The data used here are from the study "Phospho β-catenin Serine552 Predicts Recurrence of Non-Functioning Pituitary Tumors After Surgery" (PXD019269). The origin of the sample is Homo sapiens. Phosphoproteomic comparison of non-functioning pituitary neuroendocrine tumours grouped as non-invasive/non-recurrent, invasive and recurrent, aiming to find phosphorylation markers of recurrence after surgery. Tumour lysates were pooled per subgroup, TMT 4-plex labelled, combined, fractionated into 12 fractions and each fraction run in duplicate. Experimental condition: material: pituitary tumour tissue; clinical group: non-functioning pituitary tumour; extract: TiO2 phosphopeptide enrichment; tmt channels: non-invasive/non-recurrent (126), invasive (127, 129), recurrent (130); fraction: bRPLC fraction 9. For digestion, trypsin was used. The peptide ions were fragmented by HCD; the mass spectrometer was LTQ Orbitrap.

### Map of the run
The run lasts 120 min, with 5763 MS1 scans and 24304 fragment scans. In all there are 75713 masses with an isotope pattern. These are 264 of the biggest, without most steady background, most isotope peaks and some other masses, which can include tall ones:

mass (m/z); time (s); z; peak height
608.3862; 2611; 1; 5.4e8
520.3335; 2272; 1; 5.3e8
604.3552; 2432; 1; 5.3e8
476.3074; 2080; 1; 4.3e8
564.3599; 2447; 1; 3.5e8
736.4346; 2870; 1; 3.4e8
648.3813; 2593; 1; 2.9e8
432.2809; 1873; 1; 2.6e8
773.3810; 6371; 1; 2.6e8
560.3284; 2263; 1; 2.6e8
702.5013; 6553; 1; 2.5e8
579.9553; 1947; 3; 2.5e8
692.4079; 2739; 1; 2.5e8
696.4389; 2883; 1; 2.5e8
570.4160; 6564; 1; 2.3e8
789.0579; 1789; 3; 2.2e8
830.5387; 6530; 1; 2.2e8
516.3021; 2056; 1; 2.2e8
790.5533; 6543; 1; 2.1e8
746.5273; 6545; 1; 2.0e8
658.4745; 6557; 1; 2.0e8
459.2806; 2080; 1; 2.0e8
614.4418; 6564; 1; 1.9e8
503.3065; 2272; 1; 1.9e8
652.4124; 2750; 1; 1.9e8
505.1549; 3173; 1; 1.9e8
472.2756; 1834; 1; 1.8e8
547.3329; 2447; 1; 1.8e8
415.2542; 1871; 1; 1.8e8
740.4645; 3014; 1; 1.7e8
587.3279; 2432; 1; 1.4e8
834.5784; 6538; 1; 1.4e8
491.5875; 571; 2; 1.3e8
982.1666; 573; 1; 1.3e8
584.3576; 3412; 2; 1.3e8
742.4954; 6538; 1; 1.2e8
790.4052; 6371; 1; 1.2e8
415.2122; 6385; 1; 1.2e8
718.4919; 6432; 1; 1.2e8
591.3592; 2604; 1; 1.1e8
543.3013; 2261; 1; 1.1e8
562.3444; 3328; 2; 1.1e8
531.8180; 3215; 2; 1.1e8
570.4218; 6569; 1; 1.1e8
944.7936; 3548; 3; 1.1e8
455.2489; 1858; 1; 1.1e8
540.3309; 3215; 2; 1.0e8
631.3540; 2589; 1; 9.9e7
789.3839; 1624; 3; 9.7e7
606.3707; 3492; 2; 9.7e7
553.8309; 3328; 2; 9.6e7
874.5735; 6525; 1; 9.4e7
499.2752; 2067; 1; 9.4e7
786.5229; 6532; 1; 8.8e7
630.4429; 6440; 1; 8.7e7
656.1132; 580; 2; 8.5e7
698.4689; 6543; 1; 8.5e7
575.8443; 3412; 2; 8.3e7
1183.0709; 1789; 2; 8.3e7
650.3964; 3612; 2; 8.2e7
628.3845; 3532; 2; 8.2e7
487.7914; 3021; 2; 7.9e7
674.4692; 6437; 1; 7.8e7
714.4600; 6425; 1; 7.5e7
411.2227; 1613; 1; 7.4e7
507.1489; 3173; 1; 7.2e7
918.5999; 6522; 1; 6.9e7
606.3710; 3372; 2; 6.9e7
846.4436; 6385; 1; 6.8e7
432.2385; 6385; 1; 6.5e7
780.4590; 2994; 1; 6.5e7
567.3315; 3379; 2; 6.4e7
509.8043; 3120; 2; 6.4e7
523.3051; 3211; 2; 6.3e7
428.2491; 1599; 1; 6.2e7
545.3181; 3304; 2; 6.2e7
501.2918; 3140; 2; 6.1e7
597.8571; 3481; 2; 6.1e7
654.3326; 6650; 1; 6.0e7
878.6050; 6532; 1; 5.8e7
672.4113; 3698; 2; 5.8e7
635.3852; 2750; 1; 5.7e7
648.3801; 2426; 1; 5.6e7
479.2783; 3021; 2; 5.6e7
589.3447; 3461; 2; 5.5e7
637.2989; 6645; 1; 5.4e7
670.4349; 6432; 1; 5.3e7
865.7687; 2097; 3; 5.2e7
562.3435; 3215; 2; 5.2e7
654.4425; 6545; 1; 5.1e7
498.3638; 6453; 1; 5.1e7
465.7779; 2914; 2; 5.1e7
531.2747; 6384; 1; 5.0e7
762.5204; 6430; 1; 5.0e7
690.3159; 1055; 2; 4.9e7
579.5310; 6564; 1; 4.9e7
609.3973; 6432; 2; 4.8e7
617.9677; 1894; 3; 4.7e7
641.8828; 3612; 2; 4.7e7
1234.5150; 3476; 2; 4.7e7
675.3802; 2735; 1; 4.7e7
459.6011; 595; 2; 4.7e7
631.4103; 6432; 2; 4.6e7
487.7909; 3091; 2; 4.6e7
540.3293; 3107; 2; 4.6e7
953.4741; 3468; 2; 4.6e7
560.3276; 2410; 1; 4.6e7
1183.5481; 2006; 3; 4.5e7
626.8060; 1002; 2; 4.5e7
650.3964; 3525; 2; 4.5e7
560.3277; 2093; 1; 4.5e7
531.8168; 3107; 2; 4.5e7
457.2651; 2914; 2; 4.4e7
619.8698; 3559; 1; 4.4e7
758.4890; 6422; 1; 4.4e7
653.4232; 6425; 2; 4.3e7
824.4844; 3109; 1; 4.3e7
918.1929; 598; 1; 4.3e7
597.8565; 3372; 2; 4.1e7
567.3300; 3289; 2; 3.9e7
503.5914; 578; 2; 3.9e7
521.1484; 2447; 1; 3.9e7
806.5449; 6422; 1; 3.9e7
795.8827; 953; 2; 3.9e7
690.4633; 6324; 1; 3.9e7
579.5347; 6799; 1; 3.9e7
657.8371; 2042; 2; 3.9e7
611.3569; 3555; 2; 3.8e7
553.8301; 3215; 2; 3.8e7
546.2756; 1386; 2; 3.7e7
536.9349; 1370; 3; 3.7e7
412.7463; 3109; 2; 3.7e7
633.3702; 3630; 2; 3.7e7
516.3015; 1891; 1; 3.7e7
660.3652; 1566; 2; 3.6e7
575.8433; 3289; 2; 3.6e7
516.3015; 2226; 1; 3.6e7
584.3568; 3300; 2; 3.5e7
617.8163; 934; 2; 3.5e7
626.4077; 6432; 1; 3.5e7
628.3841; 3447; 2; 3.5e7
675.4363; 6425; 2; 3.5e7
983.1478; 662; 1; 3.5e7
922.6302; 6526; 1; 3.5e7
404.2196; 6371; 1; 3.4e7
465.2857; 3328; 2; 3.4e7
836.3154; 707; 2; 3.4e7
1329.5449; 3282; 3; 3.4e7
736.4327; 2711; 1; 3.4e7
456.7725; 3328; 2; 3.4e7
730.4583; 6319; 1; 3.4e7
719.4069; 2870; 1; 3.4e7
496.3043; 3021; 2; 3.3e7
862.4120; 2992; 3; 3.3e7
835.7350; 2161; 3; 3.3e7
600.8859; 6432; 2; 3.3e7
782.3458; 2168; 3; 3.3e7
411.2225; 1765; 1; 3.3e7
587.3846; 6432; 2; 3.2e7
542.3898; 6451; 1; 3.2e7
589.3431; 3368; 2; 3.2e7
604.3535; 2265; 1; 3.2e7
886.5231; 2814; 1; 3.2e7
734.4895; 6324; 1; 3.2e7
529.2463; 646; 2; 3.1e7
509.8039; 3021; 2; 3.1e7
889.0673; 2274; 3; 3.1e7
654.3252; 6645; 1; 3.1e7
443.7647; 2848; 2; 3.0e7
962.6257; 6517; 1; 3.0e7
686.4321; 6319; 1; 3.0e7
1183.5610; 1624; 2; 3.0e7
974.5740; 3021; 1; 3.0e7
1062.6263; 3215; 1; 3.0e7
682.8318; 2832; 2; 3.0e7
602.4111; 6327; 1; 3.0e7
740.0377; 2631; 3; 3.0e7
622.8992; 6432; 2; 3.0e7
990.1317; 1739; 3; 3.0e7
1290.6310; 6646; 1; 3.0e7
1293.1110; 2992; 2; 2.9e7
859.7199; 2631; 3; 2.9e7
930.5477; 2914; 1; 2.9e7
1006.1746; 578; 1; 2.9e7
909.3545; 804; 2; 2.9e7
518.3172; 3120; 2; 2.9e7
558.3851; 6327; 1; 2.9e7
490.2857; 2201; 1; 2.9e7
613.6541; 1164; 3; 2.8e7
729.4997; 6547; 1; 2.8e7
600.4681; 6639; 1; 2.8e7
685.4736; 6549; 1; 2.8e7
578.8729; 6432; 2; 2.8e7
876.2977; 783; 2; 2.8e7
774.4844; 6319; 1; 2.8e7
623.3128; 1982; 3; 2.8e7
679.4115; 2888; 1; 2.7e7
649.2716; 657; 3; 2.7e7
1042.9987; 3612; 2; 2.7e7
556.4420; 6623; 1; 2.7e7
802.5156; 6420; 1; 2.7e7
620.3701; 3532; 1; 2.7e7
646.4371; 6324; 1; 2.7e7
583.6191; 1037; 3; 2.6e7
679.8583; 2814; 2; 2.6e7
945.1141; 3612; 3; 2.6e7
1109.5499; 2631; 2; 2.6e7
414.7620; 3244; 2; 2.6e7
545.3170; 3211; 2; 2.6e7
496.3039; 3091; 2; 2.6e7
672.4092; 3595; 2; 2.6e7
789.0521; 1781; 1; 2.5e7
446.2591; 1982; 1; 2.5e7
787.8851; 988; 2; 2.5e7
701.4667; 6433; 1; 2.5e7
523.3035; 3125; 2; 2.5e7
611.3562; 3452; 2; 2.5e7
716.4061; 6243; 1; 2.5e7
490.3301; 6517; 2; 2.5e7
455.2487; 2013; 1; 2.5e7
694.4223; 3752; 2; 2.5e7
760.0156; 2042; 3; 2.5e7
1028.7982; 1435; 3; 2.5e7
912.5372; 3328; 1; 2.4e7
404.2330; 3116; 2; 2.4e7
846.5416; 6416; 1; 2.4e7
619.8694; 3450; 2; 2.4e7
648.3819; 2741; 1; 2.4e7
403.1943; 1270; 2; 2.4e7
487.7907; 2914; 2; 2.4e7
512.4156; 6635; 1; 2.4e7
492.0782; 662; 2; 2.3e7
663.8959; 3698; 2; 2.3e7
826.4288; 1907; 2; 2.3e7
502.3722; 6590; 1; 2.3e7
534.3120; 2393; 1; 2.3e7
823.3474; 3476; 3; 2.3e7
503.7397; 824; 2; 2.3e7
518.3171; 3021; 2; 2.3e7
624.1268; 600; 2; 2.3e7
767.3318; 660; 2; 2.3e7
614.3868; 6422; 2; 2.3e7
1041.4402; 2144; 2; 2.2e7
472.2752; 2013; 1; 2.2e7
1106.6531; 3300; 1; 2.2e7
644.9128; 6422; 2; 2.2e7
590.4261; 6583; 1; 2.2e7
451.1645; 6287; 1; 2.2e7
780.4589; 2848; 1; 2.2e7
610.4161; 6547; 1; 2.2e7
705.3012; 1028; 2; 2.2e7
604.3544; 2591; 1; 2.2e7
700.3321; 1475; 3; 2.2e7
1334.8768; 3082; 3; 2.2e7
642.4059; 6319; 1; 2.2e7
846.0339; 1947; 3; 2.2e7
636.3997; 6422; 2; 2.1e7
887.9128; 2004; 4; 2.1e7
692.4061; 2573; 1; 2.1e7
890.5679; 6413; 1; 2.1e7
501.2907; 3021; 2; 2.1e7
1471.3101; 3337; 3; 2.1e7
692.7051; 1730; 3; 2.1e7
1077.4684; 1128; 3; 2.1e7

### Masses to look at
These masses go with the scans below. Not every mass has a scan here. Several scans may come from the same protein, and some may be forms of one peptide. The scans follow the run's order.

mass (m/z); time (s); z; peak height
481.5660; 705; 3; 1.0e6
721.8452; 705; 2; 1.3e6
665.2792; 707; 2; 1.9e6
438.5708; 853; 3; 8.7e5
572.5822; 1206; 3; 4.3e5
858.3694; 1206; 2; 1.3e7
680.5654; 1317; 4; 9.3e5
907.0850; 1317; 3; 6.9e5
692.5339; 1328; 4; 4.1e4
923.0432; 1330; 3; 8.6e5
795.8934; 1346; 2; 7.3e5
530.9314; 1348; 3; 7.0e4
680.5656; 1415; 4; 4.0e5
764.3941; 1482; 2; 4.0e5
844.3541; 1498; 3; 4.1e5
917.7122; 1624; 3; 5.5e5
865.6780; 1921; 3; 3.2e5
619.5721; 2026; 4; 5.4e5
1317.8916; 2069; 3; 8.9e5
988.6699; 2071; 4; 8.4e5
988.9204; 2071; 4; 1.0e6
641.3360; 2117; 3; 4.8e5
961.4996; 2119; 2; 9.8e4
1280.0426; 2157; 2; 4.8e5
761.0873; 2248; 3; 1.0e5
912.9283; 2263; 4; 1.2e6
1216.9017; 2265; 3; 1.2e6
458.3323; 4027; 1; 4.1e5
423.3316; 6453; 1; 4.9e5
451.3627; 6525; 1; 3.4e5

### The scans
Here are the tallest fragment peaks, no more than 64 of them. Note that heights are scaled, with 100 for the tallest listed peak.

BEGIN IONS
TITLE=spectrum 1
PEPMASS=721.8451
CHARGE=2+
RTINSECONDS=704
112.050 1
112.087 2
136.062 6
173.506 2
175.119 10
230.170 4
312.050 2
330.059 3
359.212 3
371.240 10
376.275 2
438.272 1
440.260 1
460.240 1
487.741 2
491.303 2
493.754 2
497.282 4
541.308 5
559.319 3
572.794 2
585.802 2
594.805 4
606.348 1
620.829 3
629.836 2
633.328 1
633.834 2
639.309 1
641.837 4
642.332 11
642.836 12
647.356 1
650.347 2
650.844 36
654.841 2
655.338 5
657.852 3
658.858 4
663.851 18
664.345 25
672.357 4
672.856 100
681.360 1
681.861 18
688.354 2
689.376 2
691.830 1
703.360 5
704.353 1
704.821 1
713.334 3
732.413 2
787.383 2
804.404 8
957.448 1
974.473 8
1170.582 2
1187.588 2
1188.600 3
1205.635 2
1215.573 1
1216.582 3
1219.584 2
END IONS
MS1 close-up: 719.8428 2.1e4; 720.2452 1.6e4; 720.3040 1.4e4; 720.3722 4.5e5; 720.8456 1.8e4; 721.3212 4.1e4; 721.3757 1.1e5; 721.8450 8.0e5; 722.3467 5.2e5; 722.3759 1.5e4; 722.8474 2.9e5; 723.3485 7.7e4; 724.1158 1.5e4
Identified fragments:
112.087 imm(R-17)
175.119 y_1
230.170 whole tag
359.212 b_1
371.240 y_3
440.260 y_4-98
487.741 b_7-98^2
493.754 y_9-98^2
541.308 y_5-98
585.802 b_9-98^2
672.357 b_4-17
672.856 p-98^2
689.376 b_4
713.334 p-17^2
787.383 b_5-17
804.404 b_5
974.473 b_7-98
Putative peptide: [TMT6plex]-ESSRDTS[Phospho]PVR (confidence 95%)
Protein: CLIP-associating protein 2 (CLASP2, O75122)

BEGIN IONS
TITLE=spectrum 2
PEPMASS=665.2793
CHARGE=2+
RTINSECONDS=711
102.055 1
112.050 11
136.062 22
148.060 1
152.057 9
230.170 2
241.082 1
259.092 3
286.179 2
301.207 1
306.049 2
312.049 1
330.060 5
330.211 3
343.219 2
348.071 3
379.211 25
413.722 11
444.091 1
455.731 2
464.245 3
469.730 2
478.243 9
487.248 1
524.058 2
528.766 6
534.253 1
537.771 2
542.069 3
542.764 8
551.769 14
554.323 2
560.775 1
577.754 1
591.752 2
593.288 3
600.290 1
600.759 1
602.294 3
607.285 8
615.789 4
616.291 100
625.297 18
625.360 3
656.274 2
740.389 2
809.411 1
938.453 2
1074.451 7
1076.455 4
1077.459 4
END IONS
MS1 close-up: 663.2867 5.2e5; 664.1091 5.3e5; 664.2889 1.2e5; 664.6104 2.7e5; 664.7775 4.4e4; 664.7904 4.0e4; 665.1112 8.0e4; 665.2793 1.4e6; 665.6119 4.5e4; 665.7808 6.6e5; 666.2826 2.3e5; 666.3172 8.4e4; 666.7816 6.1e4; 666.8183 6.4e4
Identified fragments:
102.055 imm(E)
148.060 y_1
230.170 whole tag
259.092 y_2-18
301.207 b_1
379.211 b_5^2
413.722 b_6-98^2
478.243 b_7-98^2
542.764 b_8-98^2
554.323 b_3-17
591.752 b_8^2
616.291 p-98^2
625.360 b_4-17
656.274 p-18^2
740.389 b_5-17
Putative peptide: [TMT6plex]-ANRADS[Phospho]EEE (confidence 99%)
Protein: Cytoplasmic dynein 1 intermediate chain 1 (DYNC1I1, O14576)

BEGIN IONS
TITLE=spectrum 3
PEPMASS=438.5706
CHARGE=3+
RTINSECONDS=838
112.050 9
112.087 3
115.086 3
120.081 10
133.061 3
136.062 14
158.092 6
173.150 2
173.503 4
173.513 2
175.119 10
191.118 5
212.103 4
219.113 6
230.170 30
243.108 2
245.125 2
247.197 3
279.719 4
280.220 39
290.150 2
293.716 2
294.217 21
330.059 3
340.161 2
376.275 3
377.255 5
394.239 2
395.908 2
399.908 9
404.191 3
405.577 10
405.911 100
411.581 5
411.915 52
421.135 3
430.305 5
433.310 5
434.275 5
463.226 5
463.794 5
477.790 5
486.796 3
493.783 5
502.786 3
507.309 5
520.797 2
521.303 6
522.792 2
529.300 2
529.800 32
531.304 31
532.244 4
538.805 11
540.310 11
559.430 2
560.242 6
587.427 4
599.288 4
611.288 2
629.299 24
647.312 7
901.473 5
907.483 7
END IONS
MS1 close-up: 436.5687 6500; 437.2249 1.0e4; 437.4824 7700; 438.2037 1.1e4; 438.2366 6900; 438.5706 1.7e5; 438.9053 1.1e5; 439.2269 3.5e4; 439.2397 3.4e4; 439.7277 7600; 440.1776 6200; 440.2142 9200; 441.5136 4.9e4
Identified fragments:
112.087 imm(R-17)
158.092 y_1-17
175.119 y_1
230.170 whole tag
245.125 y_2-17
294.217 b_1^2
377.255 b_3-98^2
405.911 p-98^3
434.275 b_5-98^2
463.226 y_5
477.790 b_6-98^2
521.303 b_7-98^2
532.244 y_6-98
559.430 a_1
587.427 b_1
629.299 y_7-98
Putative peptide: [TMT6plex]-K[TMT6plex]PS[Phospho]GGSSR (confidence 95%)
Protein: General transcription factor IIF subunit 1 (GTF2F1, P35269)

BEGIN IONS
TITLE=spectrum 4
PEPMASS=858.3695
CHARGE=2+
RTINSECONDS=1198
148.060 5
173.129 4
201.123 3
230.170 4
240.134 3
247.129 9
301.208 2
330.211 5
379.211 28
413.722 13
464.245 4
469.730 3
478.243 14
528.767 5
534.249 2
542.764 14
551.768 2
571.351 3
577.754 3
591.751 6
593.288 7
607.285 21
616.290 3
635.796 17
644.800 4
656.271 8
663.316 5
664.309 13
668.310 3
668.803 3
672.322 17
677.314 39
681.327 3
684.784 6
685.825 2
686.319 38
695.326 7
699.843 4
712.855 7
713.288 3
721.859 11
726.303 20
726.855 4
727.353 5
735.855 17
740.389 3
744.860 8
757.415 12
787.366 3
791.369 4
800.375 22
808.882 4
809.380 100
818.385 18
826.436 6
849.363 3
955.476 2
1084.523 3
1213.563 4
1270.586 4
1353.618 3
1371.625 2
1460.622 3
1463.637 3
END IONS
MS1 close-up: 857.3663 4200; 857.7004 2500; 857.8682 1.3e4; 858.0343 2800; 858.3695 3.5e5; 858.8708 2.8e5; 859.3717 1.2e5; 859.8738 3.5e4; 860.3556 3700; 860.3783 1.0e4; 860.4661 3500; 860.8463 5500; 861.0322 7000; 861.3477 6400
Relative to scan 2, this peptide measures about 386.18 Da heavier. The peaks in common include scan 2's b_1, b_8^2 and y_1.
Identified fragments:
148.060 y_1
173.129 int(TV-28)
201.123 int(TV)
230.170 whole tag
247.129 y_2
301.208 b_1
413.722 b_6-98^2
478.243 b_7-98^2
542.764 b_8-98^2
571.351 b_3
591.751 b_8^2
607.285 b_9-98^2
635.796 b_10-98^2
656.271 b_9^2
684.784 b_10^2
686.319 b_11-98^2
726.303 b_11-18^2
735.855 b_12-98^2
740.389 b_5-17
757.415 b_5
809.380 p-98^2
826.436 b_6-98
849.363 p-18^2
955.476 b_7-98
1084.523 b_8-98
1213.563 b_9-98
1270.586 b_10-98
1371.625 b_11-98
Putative peptide: [TMT6plex]-ANRADS[Phospho]EEEGTVE (confidence 99%)
Protein: Cytoplasmic dynein 1 intermediate chain 1 (DYNC1I1, O14576)

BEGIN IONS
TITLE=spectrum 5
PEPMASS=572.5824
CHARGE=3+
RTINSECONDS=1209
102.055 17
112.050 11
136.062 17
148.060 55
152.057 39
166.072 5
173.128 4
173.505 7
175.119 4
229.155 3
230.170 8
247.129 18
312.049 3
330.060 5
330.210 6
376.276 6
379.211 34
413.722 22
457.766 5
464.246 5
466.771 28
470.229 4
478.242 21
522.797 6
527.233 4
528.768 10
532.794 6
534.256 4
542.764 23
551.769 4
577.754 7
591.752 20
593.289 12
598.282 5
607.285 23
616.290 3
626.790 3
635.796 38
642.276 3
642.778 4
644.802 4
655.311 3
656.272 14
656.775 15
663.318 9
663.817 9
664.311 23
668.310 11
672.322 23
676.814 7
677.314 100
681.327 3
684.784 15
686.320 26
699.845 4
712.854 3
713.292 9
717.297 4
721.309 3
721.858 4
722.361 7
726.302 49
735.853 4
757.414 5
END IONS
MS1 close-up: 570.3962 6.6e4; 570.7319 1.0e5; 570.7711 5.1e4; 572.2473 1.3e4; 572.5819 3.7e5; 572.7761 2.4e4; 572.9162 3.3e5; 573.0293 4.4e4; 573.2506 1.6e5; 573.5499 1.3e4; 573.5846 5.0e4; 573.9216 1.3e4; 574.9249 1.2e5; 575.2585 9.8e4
The same neutral mass as scan 4, in a different charge state and at about the same time. Recurring here: scan 4's b_5, b_8^2, b_9^2, b_10^2, y_1 and y_2.
Identified fragments:
102.055 imm(E)
148.060 y_1
230.170 whole tag
247.129 y_2
379.211 b_5^2
413.722 b_6-98^2
478.242 b_7-98^2
527.233 b_7^2
542.764 b_8-98^2
591.752 b_8^2
607.285 b_9-98^2
635.796 b_10-98^2
656.272 b_9^2
656.775 b_9^2 iso1
684.784 b_10^2
686.320 b_11-98^2
726.302 b_11-18^2
735.853 b_12-98^2
757.414 b_5
Putative peptide: [TMT6plex]-ANRADS[Phospho]EEEGTVE (confidence 99%)
Protein: Cytoplasmic dynein 1 intermediate chain 1 (DYNC1I1, O14576)

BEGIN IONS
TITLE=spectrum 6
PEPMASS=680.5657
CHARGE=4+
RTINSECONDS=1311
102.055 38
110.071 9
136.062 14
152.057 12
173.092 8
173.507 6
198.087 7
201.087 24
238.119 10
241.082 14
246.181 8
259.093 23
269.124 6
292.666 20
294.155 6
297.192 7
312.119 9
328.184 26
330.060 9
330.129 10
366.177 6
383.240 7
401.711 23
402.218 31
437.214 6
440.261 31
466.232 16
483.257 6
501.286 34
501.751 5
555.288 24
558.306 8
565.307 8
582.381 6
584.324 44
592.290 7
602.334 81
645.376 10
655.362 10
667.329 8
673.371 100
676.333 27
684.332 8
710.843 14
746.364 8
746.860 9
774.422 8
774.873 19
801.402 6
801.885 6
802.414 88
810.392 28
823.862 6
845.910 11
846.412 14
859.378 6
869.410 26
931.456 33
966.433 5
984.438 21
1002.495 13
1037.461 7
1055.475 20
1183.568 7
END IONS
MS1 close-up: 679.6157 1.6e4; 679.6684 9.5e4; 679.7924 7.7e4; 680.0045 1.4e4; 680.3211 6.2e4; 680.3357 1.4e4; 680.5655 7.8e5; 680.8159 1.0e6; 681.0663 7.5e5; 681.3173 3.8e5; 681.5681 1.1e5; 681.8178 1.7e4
Identified fragments:
102.055 imm(E)
110.071 imm(H)
173.092 int(TA)
201.087 int(AE)
241.082 int(EE-18)
259.093 int(EE)
312.119 int(AEE-18)
330.129 int(AEE)
402.218 b_2
501.286 b_3
584.324 b_4-18
602.334 b_4
645.376 a_5
655.362 b_5-18
673.371 b_5
774.422 a_6
802.414 b_6
931.456 b_7
1002.495 b_8
1183.568 b_11-18
Putative peptide: [TMT6plex]-GDVTAEEAAGAS[Phospho]PAK[TMT6plex]ANGQENGH (confidence 90%)
Protein: MARCKS-related protein (MARCKSL1, P49006)

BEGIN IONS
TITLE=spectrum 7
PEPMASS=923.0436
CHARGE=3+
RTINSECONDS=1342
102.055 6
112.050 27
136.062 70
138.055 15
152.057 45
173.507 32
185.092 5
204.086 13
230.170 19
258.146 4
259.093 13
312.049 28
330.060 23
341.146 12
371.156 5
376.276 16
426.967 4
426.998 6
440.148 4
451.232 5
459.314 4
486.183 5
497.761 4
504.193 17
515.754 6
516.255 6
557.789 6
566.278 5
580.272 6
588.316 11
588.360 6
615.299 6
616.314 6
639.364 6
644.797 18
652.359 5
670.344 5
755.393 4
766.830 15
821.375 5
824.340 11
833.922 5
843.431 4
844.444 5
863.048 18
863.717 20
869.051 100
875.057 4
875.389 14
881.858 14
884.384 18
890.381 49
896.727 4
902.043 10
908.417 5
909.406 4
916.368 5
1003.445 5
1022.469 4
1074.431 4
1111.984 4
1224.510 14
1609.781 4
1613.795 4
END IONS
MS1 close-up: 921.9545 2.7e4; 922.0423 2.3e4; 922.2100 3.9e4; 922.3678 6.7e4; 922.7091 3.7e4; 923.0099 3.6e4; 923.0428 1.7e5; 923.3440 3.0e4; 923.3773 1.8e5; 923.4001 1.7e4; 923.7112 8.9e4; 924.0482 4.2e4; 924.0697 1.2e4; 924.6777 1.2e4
Identified fragments:
102.055 imm(E)
230.170 whole tag
376.276 y_1
451.232 b_6^2
459.314 y_2-64
515.754 b_7^2
516.255 b_7^2 iso1
580.272 b_8^2
644.797 b_9^2
652.359 y_3
755.393 b_5-17
766.830 b_11^2
824.340 b_12^2
881.858 b_13^2
890.381 p-98^3
916.368 b_14-98^2
1022.469 y_7-98
Putative peptide: [TMT6plex]-RGAEEEEEEEDDDS[Phospho]GEEM[Oxidation]K[TMT6plex] (confidence 99%)
Protein: Dematin (DMTN, Q08495)

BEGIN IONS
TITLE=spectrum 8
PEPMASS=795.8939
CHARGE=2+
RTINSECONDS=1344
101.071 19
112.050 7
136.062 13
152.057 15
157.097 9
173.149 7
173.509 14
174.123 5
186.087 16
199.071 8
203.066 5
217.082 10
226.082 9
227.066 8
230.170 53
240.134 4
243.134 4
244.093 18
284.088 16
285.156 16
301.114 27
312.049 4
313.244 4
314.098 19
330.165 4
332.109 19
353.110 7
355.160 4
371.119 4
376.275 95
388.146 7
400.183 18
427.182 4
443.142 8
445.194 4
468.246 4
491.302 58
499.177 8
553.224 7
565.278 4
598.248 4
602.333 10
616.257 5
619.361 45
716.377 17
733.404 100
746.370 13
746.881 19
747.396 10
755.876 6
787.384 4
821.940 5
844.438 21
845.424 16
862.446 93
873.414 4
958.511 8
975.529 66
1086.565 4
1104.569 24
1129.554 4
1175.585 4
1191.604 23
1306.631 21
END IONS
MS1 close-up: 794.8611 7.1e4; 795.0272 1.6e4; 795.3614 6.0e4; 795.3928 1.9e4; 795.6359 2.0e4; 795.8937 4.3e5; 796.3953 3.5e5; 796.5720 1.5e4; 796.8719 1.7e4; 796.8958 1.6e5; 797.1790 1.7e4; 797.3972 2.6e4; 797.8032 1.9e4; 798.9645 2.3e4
Identified fragments:
101.071 imm(Q)
157.097 b_2
186.087 int(GQ)
199.071 int(SE-18)
203.066 int(DS)
217.082 int(SE)
230.170 whole tag
243.134 int(EL)
244.093 int(QD)
285.156 b_3
301.114 int(GQD)
314.098 int(DSE-18)
330.165 int(SEL)
332.109 int(DSE)
376.275 y_1
388.146 int(GQDS)
400.183 b_4
445.194 int(DSEL)
491.302 y_2
598.248 b_6-18
602.333 y_3-17
616.257 b_6
619.361 y_3
716.377 y_4-17
733.404 y_4
787.384 p-17^2
844.438 y_5-18
845.424 y_5-17
862.446 y_5
958.511 y_6-17
975.529 y_6
1086.565 y_7-18
1104.569 y_7
1191.604 y_8
1306.631 y_9
Putative peptide: VGQDSELENQDK[TMT6plex] (confidence 99%)
Protein: Cytoplasmic dynein 1 intermediate chain 1 (DYNC1I1, O14576)

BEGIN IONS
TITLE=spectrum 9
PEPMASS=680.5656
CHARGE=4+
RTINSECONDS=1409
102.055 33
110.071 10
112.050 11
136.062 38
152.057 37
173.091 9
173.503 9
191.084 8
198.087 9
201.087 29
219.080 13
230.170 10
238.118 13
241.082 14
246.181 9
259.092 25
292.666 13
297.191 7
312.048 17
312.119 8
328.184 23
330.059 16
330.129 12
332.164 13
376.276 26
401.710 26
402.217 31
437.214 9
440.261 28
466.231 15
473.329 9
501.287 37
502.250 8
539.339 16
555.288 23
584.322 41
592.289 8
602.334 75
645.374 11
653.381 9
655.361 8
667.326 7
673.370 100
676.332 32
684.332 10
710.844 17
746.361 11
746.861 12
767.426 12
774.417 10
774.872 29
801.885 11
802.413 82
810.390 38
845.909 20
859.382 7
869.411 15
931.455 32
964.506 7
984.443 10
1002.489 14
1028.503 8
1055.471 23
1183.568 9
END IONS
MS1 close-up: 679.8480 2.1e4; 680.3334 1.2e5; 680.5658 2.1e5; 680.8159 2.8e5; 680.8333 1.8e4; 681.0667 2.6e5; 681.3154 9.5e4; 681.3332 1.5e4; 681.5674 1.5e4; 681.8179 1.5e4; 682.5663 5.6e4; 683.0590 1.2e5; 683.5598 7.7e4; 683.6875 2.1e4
Same precursor as scan 6, but 2 min later. Shared peaks include scan 6's b_2, b_3, b_4, b_5, b_6, b_7 and b_8.
Identified fragments:
102.055 imm(E)
110.071 imm(H)
230.170 whole tag
312.119 int(AEE-18)
330.129 int(AEE)
402.217 b_2
501.287 b_3
584.322 b_4-18
602.334 b_4
645.374 a_5
655.361 b_5-18
673.370 b_5
774.417 a_6
802.413 b_6
931.455 b_7
1002.489 b_8
1183.568 b_11-18
Putative peptide: [TMT6plex]-GDVTAEEAAGAS[Phospho]PAK[TMT6plex]ANGQENGH (confidence 75%); none of these (confidence 25%)
Protein: MARCKS-related protein (MARCKSL1, P49006), if the peptide is right

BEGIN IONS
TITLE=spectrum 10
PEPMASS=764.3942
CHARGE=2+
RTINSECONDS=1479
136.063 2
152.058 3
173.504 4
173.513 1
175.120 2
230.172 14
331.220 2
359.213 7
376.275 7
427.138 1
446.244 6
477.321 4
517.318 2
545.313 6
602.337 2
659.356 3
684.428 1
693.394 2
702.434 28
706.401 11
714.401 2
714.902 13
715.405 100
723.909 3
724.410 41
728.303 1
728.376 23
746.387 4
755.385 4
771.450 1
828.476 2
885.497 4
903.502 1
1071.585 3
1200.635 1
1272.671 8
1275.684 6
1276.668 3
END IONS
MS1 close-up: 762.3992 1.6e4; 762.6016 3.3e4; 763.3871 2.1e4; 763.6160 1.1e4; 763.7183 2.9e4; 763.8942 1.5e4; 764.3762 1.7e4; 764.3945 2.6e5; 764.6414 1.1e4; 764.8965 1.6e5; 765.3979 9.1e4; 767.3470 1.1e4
Identified fragments:
331.220 a_1
359.213 b_1
376.275 y_1
446.244 b_2
477.321 y_2
517.318 a_3
545.313 b_3
602.337 b_4
659.356 b_5
684.428 y_4-18
702.434 y_4
715.405 p-98^2
728.376 b_6-98
755.385 p-18^2
771.450 y_5-98
828.476 y_6-98
885.497 y_7-98
Putative peptide: [TMT6plex]-ESVGGS[Phospho]PQTK[TMT6plex] (confidence 99%)
Protein: Dematin (DMTN, Q08495)

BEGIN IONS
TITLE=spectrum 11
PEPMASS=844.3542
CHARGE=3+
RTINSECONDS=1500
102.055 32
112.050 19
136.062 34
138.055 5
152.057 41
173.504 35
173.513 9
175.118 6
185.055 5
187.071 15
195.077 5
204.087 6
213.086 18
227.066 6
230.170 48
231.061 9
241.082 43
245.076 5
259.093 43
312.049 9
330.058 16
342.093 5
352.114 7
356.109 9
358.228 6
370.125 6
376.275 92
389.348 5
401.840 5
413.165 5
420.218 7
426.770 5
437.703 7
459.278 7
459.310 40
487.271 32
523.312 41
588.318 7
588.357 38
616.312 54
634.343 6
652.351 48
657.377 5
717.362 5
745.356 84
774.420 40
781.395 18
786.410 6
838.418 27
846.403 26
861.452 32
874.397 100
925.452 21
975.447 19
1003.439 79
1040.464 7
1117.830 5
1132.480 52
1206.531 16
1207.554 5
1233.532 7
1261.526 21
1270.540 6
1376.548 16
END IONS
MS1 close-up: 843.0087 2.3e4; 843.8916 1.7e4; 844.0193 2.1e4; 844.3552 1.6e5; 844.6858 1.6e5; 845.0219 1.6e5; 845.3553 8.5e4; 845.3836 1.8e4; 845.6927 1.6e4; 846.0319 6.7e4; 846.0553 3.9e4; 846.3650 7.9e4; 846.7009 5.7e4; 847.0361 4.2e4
Identified fragments:
102.055 imm(E)
187.071 int(GE)
227.066 int(ED-18)
230.170 whole tag
231.061 int(DD)
241.082 int(EE-18)
245.076 int(ED)
259.093 int(EE)
358.228 b_2
376.275 y_1
459.278 a_3
459.310 y_2-64
487.271 b_3
523.312 y_2
588.318 a_4
588.357 y_3-64
616.312 b_4
634.343 y_3-18
652.351 y_3
717.362 a_5
745.356 b_5
774.420 y_5-64
781.395 y_4
838.418 y_5
846.403 a_6
861.452 y_6-64
874.397 b_6
925.452 y_6
975.447 a_7
1003.439 b_7
1132.480 b_8
1206.531 y_9-64
1233.532 a_9
1261.526 b_9
1270.540 y_9
1376.548 b_10
Putative peptide: [TMT6plex]-GAEEEEEEEDDDSGEEM[Oxidation]K[TMT6plex] (confidence 99%)
Protein: Dematin (DMTN, Q08495)

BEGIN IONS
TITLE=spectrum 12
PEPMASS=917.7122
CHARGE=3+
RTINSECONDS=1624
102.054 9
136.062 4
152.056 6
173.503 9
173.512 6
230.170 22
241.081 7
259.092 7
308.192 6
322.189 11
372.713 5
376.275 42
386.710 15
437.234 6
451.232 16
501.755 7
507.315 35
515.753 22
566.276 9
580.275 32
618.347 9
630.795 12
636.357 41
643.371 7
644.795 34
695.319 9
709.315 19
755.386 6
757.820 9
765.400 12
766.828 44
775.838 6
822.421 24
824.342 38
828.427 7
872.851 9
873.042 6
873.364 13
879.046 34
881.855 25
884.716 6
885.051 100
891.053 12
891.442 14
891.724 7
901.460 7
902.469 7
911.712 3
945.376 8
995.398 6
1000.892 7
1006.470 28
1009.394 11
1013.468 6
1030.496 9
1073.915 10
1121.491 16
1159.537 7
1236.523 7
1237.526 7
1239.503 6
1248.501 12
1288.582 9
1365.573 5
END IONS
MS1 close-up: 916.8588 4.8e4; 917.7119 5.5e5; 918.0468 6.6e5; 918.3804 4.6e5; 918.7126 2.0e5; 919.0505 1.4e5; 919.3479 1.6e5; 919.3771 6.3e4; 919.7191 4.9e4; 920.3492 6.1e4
Compared with scan 7, this peptide measures about 15.99 Da lighter. The peaks in common include scan 7's b_6^2, b_7^2, b_8^2, b_9^2, b_11^2, b_12^2, b_13^2 and y_1. Moved by the same mass: that scan's y_3 to 636.357.
Identified fragments:
102.054 imm(E)
230.170 whole tag
241.081 int(EE-18)
259.092 int(EE)
322.189 b_4^2
376.275 y_1
386.710 b_5^2
451.232 b_6^2
507.315 y_2
515.753 b_7^2
580.275 b_8^2
618.347 y_3-18
636.357 y_3
643.371 b_4
644.795 b_9^2
709.315 b_10^2
755.386 b_5-17
757.820 b_11-18^2
765.400 y_4
766.828 b_11^2
822.421 y_5
824.342 b_12^2
872.851 b_13-18^2
881.855 b_13^2
885.051 p-98^3
891.442 y_6-98
901.460 b_6
902.469 b_6 iso1
911.712 p-18^3
1006.470 y_7-98
1009.394 b_16-98^2
1013.468 b_7-17
1030.496 b_7
1073.915 b_17-98^2
1121.491 y_8-98
1159.537 b_8
1236.523 y_9-98
1237.526 y_9-98 iso1
1288.582 b_9
1365.573 y_10-98
Putative peptide: [TMT6plex]-RGAEEEEEEEDDDS[Phospho]GEEMK[TMT6plex] (confidence 99%)
Protein: Dematin (DMTN, Q08495)

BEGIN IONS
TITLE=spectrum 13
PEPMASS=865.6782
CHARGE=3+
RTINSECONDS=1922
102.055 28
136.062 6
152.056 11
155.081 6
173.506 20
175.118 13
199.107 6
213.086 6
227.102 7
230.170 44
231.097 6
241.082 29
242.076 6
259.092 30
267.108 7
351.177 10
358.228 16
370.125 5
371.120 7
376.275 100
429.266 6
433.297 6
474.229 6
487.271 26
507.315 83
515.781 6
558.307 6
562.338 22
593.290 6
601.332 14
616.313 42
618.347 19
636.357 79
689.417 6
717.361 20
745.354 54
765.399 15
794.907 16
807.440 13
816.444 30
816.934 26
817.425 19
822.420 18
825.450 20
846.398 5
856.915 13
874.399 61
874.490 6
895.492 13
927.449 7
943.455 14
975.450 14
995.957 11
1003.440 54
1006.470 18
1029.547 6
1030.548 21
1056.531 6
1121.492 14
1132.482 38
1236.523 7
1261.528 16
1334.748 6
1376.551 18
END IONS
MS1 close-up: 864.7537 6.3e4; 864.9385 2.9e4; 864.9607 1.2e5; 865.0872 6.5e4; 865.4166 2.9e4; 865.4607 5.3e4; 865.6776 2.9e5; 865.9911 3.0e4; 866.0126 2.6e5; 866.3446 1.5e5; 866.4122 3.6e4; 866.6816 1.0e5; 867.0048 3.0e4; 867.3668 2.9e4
Compared with scan 12, the neutral mass is about 156.10 Da lighter. The peaks in common include that scan's y_1, y_2, y_3, y_4 and y_5. Shifted by that mass: scan 12's b_4 to 487.271 (b_3 here), b_6 to 745.354 (b_5 here), b_7 to 874.399 (b_6 here), b_8 to 1003.440 (b_7 here), b_9 to 1132.482 (b_8 here).
Identified fragments:
102.055 imm(E)
230.170 whole tag
231.097 int(EE-28)
241.082 int(EE-18)
259.092 int(EE)
358.228 b_2
376.275 y_1
487.271 b_3
507.315 y_2
616.313 b_4
618.347 y_3-18
636.357 y_3
717.361 a_5
745.354 b_5
765.399 y_4
822.420 y_5
846.398 a_6
874.399 b_6
975.450 a_7
1003.440 b_7
1006.470 y_7-98
1121.492 y_8-98
1132.482 b_8
1236.523 y_9-98
1261.528 b_9
1376.551 b_10
Putative peptide: [TMT6plex]-GAEEEEEEEDDDS[Phospho]GEEMK[TMT6plex] (confidence 99%)
Protein: Dematin (DMTN, Q08495)

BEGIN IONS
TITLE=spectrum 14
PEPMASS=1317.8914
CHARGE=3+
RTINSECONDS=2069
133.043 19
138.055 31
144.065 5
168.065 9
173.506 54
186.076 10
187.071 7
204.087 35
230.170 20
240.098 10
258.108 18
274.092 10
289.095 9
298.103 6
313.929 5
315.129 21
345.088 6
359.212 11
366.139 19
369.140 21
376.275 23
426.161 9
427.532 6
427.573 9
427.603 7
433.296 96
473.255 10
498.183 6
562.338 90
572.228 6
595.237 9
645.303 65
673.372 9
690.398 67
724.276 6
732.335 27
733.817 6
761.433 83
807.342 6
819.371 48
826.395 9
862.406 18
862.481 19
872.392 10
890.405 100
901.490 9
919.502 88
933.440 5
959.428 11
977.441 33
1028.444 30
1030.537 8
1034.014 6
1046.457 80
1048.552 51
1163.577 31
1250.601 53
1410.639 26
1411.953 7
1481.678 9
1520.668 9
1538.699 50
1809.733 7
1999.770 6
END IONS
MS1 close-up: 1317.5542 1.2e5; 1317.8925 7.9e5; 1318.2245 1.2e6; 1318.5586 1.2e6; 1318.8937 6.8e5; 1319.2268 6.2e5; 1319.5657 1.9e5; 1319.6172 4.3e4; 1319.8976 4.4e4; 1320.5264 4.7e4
Identified fragments:
133.043 imm(C(cam))
187.071 int(GE)
230.170 whole tag
240.098 int(EQ-18)
258.108 int(EQ)
289.095 int(GAC[Carbamidomethyl])
315.129 int(EQG)
359.212 b_1
376.275 y_1
433.296 y_2
473.255 b_3
562.338 y_3
645.303 b_5
673.372 y_4-17
690.398 y_4
732.335 b_6
761.433 y_5
819.371 b_7
826.395 y_14^2
862.406 a_8
862.481 y_6
872.392 b_8-18
890.405 b_8
901.490 y_7-18
919.502 y_7
959.428 b_9-18
977.441 b_9
1030.537 y_8-18
1046.457 b_10-98
1048.552 y_8
1163.577 y_9
1250.601 y_10
1410.639 y_11
1481.678 y_12
1538.699 y_13
Putative peptide: [TMT6plex]-EGGGDSSASS[Phospho]PTEEEQEQGEIGAC[Carbamidomethyl]SDEGTAQEGK[TMT6plex] (confidence 95%)
Protein: MARCKS-related protein (MARCKSL1, P49006)

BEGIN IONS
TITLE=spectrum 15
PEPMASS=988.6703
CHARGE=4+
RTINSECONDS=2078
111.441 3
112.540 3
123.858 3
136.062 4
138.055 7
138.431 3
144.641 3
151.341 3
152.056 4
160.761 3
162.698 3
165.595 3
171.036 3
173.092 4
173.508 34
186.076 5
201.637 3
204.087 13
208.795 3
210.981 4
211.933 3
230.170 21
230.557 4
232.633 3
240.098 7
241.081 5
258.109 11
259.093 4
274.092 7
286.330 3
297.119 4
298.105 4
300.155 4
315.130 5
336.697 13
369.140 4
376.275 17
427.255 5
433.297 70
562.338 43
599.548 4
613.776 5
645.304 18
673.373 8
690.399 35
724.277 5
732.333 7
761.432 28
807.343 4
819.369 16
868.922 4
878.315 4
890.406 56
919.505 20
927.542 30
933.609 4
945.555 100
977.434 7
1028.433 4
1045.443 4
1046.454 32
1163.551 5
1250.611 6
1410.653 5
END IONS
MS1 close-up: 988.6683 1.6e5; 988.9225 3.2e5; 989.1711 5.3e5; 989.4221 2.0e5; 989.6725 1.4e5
Same neutral mass as scan 14, at another charge and at about the same time. Recurring here: that scan's y_1, y_2, y_3, y_4, y_5, y_7, y_10 and y_11.
Identified fragments:
173.092 int(TA)
230.170 whole tag
240.098 int(EQ-18)
241.081 int(EE-18)
258.109 int(EQ)
259.093 int(EE)
297.119 int(EQG-18)
300.155 int(GEI)
315.130 int(EQG)
336.697 y_4-18^2
376.275 y_1
433.297 y_2
562.338 y_3
645.304 b_5
673.373 y_4-17
690.399 y_4
732.333 b_6
761.432 y_5
819.369 b_7
890.406 b_8
919.505 y_7
977.434 b_9
1046.454 b_10-98
1250.611 y_10
1410.653 y_11
Putative peptide: [TMT6plex]-EGGGDSSASS[Phospho]PTEEEQEQGEIGAC[Carbamidomethyl]SDEGTAQEGK[TMT6plex] (confidence 85%); none of these (confidence 15%)
Protein: MARCKS-related protein (MARCKSL1, P49006)

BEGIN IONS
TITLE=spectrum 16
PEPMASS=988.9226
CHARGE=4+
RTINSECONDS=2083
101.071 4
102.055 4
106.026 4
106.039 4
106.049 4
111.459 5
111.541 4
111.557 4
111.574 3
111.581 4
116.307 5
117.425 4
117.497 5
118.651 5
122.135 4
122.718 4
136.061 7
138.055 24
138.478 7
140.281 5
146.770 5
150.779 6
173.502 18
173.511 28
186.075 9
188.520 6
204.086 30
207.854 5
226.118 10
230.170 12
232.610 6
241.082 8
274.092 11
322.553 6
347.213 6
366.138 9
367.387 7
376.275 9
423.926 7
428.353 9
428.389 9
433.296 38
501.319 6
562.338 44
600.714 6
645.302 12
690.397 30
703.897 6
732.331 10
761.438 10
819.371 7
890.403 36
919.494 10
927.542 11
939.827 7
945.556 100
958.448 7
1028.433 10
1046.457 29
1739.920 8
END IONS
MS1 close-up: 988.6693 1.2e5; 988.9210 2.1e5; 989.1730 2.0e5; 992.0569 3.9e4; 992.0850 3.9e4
Identified fragments:
101.071 imm(Q)
102.055 imm(E)
230.170 whole tag
376.275 y_1
433.296 y_2
562.338 y_3
645.302 b_5
690.397 y_4
732.331 b_6
761.438 y_5
819.371 b_7
890.403 b_8
919.494 y_7
1046.457 b_10-98
Putative peptide: [TMT6plex]-EGGGDSSASS[Phospho]PTEEEQEQGEIGAC[Carbamidomethyl]SDEGTAQEGK[TMT6plex] selected as M+1 (confidence 65%); [TMT6plex]-EGGGDSSAS[Phospho]SPTEEEQEQGEIGAC[Carbamidomethyl]SDEGTAQEGK[TMT6plex] selected as M+1 (confidence 20%); none of these (confidence 15%)
Protein: MARCKS-related protein (MARCKSL1, P49006)

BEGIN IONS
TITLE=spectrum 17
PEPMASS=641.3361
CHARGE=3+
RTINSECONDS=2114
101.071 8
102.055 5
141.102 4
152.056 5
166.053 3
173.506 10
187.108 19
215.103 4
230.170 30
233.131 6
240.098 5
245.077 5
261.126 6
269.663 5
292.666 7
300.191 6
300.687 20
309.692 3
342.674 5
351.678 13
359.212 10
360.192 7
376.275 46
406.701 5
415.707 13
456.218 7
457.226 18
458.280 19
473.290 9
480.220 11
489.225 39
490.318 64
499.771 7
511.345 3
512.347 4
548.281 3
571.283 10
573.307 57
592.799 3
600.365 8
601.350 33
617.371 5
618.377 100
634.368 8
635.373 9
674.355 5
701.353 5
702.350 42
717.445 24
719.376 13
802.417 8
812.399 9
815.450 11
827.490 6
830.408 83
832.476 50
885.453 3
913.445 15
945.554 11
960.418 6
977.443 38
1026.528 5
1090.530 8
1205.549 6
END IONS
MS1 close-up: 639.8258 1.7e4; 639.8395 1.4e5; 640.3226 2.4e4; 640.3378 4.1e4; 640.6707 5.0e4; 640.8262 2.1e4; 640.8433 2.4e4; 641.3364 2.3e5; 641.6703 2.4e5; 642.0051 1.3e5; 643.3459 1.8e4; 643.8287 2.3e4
Identified fragments:
101.071 imm(Q)
102.055 imm(E)
187.108 int(VD-28)
215.103 int(VD)
230.170 whole tag
233.131 int(M[Oxidation]L-28)
245.077 int(DE)
261.126 int(M[Oxidation]L)
309.692 y_3^2
359.212 b_1
376.275 y_1
458.280 b_2
490.318 y_2
573.307 b_3
600.365 y_3-18
601.350 y_3-17
618.377 y_3
674.355 a_4
702.350 b_4
717.445 y_4
802.417 a_5
812.399 b_5-18
815.450 y_5-17
830.408 b_5
832.476 y_5
913.445 b_6-64
945.554 y_6
960.418 b_6-17
977.443 b_6
1026.528 b_7-64
1090.530 b_7
1205.549 b_8
Putative peptide: [TMT6plex]-EVDEQM[Oxidation]LN[Deamidated]VQNK[TMT6plex] (confidence 99%)
Protein: Tubulin beta-4B chain (TUBB4B, P68371) (or a close relative)

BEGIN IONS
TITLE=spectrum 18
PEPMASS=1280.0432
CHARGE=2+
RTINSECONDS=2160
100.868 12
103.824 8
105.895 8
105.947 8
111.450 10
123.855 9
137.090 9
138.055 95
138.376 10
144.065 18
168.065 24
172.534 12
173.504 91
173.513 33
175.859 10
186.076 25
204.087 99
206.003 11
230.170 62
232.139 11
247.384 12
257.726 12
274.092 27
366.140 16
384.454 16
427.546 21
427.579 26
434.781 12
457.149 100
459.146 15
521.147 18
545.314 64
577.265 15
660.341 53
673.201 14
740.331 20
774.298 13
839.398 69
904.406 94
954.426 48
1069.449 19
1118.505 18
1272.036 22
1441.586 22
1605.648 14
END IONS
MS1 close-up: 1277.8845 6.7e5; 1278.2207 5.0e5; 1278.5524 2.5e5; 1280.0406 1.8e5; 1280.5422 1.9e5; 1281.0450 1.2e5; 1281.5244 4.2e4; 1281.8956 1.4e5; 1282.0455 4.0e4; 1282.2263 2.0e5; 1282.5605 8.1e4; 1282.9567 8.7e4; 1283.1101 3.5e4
Identified fragments:
230.170 whole tag
232.139 y_2
545.314 b_3
577.265 y_6
660.341 b_4
740.331 y_7
839.398 y_8
904.406 b_6
954.426 y_9
1069.449 y_10
1118.505 b_8
1441.586 y_13
1605.648 b_12
Putative peptide: [TMT6plex]-SIDDEDVDENEDDVYGNSSGR (confidence 99%)
Protein: Sorting nexin-29 (SNX29, Q8TEQ0) (or a close relative)

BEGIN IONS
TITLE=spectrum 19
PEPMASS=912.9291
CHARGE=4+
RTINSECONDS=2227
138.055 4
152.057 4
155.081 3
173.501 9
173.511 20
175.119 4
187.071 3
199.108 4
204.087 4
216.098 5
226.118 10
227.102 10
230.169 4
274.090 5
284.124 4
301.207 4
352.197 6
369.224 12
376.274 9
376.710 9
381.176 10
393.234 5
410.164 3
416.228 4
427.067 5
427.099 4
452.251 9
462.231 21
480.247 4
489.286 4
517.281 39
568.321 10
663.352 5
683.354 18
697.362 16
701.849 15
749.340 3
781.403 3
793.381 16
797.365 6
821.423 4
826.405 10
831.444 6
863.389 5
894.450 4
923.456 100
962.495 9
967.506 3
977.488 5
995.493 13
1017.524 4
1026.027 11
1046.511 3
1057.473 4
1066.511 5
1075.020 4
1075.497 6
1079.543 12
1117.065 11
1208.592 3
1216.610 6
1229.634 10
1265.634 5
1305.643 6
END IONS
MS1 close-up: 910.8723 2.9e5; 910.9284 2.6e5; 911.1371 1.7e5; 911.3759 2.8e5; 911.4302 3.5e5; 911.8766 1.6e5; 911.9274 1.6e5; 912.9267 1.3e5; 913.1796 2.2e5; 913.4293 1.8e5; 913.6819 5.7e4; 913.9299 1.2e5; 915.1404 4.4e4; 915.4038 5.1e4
Identified fragments:
155.081 int(PG)
175.119 y_1
187.071 int(EG)
199.108 int(TP)
216.098 int(GGT)
226.118 int(PQ)
227.102 int(EP)
230.169 whole tag
284.124 int(PEG)
352.197 y_3-17
369.224 y_3
381.176 int(GPPE)
462.231 y_8^2
480.247 int(PPEGV)
489.286 a_3
517.281 b_3
568.321 y_5
683.354 b_5-98
697.362 y_6
701.849 y_13^2
826.405 y_7
894.450 b_8-98
923.456 y_8
995.493 b_9-98
1046.511 b_19-98^2
1075.020 b_20-98^2
1079.543 y_10
1117.065 y_22-98^2
1208.592 y_11
1229.634 y_24-98^2
1305.643 y_12
Putative peptide: [TMT6plex]-GTEPS[Phospho]PGGTPQPSRPVS[Phospho]PAGPPEGVPEEAQPPR (confidence 80%); [TMT6plex]-GTEPS[Phospho]PGGTPQPS[Phospho]RPVSPAGPPEGVPEEAQPPR (confidence 15%)
Protein: B-cell CLL/lymphoma 7 protein family member C (BCL7C, Q8WUZ0)

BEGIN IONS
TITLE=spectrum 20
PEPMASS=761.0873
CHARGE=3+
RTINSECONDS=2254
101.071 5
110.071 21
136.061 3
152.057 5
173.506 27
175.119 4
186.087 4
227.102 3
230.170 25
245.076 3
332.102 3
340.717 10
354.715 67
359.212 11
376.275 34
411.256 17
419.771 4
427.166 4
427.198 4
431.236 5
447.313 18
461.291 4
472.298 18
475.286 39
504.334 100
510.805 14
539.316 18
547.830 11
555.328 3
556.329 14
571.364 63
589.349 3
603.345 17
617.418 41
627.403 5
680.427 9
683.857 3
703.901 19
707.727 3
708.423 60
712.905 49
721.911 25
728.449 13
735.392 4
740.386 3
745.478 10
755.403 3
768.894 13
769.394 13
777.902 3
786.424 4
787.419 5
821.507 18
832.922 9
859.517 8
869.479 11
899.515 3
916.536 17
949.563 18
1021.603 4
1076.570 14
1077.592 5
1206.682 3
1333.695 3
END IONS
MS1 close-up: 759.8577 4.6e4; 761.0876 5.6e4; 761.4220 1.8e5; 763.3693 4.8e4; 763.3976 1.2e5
Identified fragments:
101.071 imm(Q)
110.071 imm(H)
186.087 int(GQ)
230.170 whole tag
332.102 int(C[Carbamidomethyl]GN)
354.715 b_4^2
359.212 b_1
376.275 y_1
411.256 b_5^2
447.313 y_2
472.298 b_2
475.286 b_6^2
504.334 y_3
510.805 b_7^2
539.316 b_8^2
571.364 b_3
603.345 b_9^2
617.418 y_4
680.427 a_4
708.423 b_4
728.449 y_5-17
745.478 y_5
768.894 b_12^2
769.394 b_12^2 iso1
787.419 y_13^2
821.507 b_5
832.922 b_13^2
859.517 y_6
899.515 y_7-17
916.536 y_7
949.563 b_6
1076.570 y_8
Putative peptide: [TMT6plex]-EIVHLQAGQC[Carbamidomethyl]GNQIGAK[TMT6plex] (confidence 85%); [TMT6plex]-EIVHIQAGQC[Carbamidomethyl]GNQIGAK[TMT6plex] (confidence 15%)
Protein: Tubulin beta-4B chain (TUBB4B, P68371) (or a close relative)

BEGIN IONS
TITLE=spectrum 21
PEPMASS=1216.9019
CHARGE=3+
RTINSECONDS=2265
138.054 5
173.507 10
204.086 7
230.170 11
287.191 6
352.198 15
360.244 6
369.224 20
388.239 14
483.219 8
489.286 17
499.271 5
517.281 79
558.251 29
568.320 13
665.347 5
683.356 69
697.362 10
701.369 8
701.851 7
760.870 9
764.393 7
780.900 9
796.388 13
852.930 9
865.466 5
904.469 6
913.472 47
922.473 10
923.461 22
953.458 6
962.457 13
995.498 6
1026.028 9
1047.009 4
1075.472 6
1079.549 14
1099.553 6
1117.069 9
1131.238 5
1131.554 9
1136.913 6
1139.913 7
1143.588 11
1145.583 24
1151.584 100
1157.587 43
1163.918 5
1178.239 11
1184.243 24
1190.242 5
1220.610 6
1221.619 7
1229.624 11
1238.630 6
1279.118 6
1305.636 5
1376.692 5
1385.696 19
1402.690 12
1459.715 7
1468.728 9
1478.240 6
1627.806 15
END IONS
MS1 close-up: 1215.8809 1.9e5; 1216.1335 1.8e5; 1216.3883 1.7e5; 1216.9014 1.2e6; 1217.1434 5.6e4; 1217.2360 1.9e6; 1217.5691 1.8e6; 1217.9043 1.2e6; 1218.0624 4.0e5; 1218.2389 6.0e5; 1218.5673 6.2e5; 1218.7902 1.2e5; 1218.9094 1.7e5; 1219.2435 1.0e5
Identified fragments:
230.170 whole tag
287.191 b_1
352.198 y_3-17
360.244 a_2
369.224 y_3
388.239 b_2
489.286 a_3
499.271 b_3-18
517.281 b_3
568.320 y_5
683.356 b_5-98
697.362 y_6
701.851 y_13^2
780.900 b_14-98^2
923.461 y_8
962.457 b_17-98^2
995.498 b_9-98
1075.472 b_9-18
1079.549 y_10
1117.069 y_22-98^2
1184.243 p-98^3
1220.610 b_11-98
1221.619 b_11-98 iso1
1229.624 y_24-98^2
1305.636 y_12
1402.690 y_13
1459.715 y_14
1627.806 y_16
Putative peptide: [TMT6plex]-GTEPS[Phospho]PGGTPQPSRPVS[Phospho]PAGPPEGVPEEAQPPR (confidence 75%); [TMT6plex]-GTEPSPGGT[Phospho]PQPSRPVS[Phospho]PAGPPEGVPEEAQPPR (confidence 20%)
Protein: B-cell CLL/lymphoma 7 protein family member C (BCL7C, Q8WUZ0)

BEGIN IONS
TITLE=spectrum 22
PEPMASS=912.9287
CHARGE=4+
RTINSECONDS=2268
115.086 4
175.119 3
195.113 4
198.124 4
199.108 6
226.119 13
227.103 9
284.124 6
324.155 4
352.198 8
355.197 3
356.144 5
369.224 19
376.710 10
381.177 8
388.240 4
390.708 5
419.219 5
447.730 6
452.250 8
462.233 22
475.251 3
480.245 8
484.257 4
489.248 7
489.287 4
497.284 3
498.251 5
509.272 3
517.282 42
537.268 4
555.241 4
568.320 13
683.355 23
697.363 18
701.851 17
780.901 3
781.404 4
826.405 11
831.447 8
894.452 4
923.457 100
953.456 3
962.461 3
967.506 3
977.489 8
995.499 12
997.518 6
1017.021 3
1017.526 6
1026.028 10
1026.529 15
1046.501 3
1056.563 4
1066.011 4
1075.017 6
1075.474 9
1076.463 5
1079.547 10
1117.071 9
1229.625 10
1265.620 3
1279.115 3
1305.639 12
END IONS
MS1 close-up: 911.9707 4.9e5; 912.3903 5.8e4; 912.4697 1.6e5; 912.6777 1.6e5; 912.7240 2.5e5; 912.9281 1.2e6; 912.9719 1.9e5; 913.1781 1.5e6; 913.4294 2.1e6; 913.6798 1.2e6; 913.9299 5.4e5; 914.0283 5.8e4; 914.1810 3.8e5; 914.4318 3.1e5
Identified fragments:
175.119 y_1
195.113 int(PP)
198.124 int(PQ-28)
199.108 int(TP)
226.119 int(PQ)
227.103 int(EP)
284.124 int(PEG)
324.155 int(PPE)
352.198 y_3-17
356.144 int(PEE)
369.224 y_3
381.177 int(GPPE)
388.240 b_2
462.233 y_8^2
480.245 int(PPEGV)
489.287 a_3
497.284 y_4
517.282 b_3
555.241 int(PEEAQ)
568.320 y_5
683.355 b_5-98
697.363 y_6
701.851 y_13^2
780.901 b_14-98^2
781.404 b_14-98^2 iso1
826.405 y_7
894.452 b_8-98
923.457 y_8
962.461 b_17-98^2
995.499 b_9-98
1046.501 b_19-98^2
1075.017 b_20-98^2
1075.474 b_9-18
1079.547 y_10
1117.071 y_22-98^2
1229.625 y_24-98^2
1305.639 y_12
Putative peptide: [TMT6plex]-GTEPS[Phospho]PGGTPQPSRPVS[Phospho]PAGPPEGVPEEAQPPR (confidence 90%); [TMT6plex]-GTEPS[Phospho]PGGTPQPS[Phospho]RPVSPAGPPEGVPEEAQPPR (confidence 5%)
Protein: B-cell CLL/lymphoma 7 protein family member C (BCL7C, Q8WUZ0)

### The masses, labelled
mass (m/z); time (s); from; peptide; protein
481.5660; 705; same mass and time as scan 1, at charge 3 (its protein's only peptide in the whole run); [TMT6plex]-ESSRDTS[Phospho]PVR; CLASP2 (rests on one peptide)
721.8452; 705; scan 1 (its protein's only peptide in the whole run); [TMT6plex]-ESSRDTS[Phospho]PVR; CLASP2 (rests on one peptide)
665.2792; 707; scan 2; [TMT6plex]-ANRADS[Phospho]EEE; DYNC1I1
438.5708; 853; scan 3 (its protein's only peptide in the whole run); [TMT6plex]-K[TMT6plex]PS[Phospho]GGSSR; GTF2F1 (rests on one peptide)
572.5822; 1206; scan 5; [TMT6plex]-ANRADS[Phospho]EEEGTVE; DYNC1I1
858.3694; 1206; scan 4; [TMT6plex]-ANRADS[Phospho]EEEGTVE; DYNC1I1
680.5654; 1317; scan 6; [TMT6plex]-GDVTAEEAAGAS[Phospho]PAK[TMT6plex]ANGQENGH; MARCKSL1
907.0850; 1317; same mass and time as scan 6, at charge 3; [TMT6plex]-GDVTAEEAAGAS[Phospho]PAK[TMT6plex]ANGQENGH; MARCKSL1
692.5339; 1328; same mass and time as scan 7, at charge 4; [TMT6plex]-RGAEEEEEEEDDDS[Phospho]GEEM[Oxidation]K[TMT6plex]; DMTN
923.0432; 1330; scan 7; [TMT6plex]-RGAEEEEEEEDDDS[Phospho]GEEM[Oxidation]K[TMT6plex]; DMTN
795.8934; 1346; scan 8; VGQDSELENQDK[TMT6plex]; DYNC1I1
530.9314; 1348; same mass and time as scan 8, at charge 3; VGQDSELENQDK[TMT6plex]; DYNC1I1
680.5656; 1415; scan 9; [TMT6plex]-GDVTAEEAAGAS[Phospho]PAK[TMT6plex]ANGQENGH (uncertain); MARCKSL1, if the peptide is right
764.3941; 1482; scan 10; [TMT6plex]-ESVGGS[Phospho]PQTK[TMT6plex]; DMTN
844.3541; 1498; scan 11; [TMT6plex]-GAEEEEEEEDDDSGEEM[Oxidation]K[TMT6plex]; DMTN
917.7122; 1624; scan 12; [TMT6plex]-RGAEEEEEEEDDDS[Phospho]GEEMK[TMT6plex]; DMTN
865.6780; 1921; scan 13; [TMT6plex]-GAEEEEEEEDDDS[Phospho]GEEMK[TMT6plex]; DMTN
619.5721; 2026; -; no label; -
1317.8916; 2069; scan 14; [TMT6plex]-EGGGDSSASS[Phospho]PTEEEQEQGEIGAC[Carbamidomethyl]SDEGTAQEGK[TMT6plex]; MARCKSL1
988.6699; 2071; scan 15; [TMT6plex]-EGGGDSSASS[Phospho]PTEEEQEQGEIGAC[Carbamidomethyl]SDEGTAQEGK[TMT6plex]; MARCKSL1
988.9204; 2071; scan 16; [TMT6plex]-EGGGDSSASS[Phospho]PTEEEQEQGEIGAC[Carbamidomethyl]SDEGTAQEGK[TMT6plex] selected as M+1 (site uncertain); MARCKSL1
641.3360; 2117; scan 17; [TMT6plex]-EVDEQM[Oxidation]LN[Deamidated]VQNK[TMT6plex]; TUBB4B (or a close relative)
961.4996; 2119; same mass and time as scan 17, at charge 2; [TMT6plex]-EVDEQM[Oxidation]LN[Deamidated]VQNK[TMT6plex]; TUBB4B (or a close relative)
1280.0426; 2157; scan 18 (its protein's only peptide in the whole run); [TMT6plex]-SIDDEDVDENEDDVYGNSSGR; SNX29 (or a close relative) (rests on one peptide)
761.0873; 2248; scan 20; [TMT6plex]-EIVHLQAGQC[Carbamidomethyl]GNQIGAK[TMT6plex]; TUBB4B (or a close relative)
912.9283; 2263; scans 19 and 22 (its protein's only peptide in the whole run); [TMT6plex]-GTEPS[Phospho]PGGTPQPSRPVS[Phospho]PAGPPEGVPEEAQPPR (site uncertain); BCL7C (rests on one peptide)
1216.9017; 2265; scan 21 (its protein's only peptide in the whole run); [TMT6plex]-GTEPS[Phospho]PGGTPQPSRPVS[Phospho]PAGPPEGVPEEAQPPR (site uncertain); BCL7C (rests on one peptide)
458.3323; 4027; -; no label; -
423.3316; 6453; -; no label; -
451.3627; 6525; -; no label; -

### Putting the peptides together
- Scans 2, 4, 5 and 8: 3 peptides of Cytoplasmic dynein 1 intermediate chain 1 (DYNC1I1, O14576). These scans cover residues 193-204 and 630-642 of its 645 residues.
- Scans 6, 14, 15 and 16: 2 peptides of MARCKS-related protein (MARCKSL1, P49006). These scans cover residues 11-33 and 111-144 of its 195 residues. Scan 9 may belong here too.
- Scans 7, 10, 11, 12 and 13: 3 peptides of Dematin (DMTN, Q08495). These scans cover residues 151-160 and 213-231 of its 405 residues.
- Scans 17 and 20: 2 peptides of Tubulin beta-4B chain (TUBB4B, P68371). These scans cover residues 3-19 and 325-336 of its 445 residues. Each could also come from a close relative.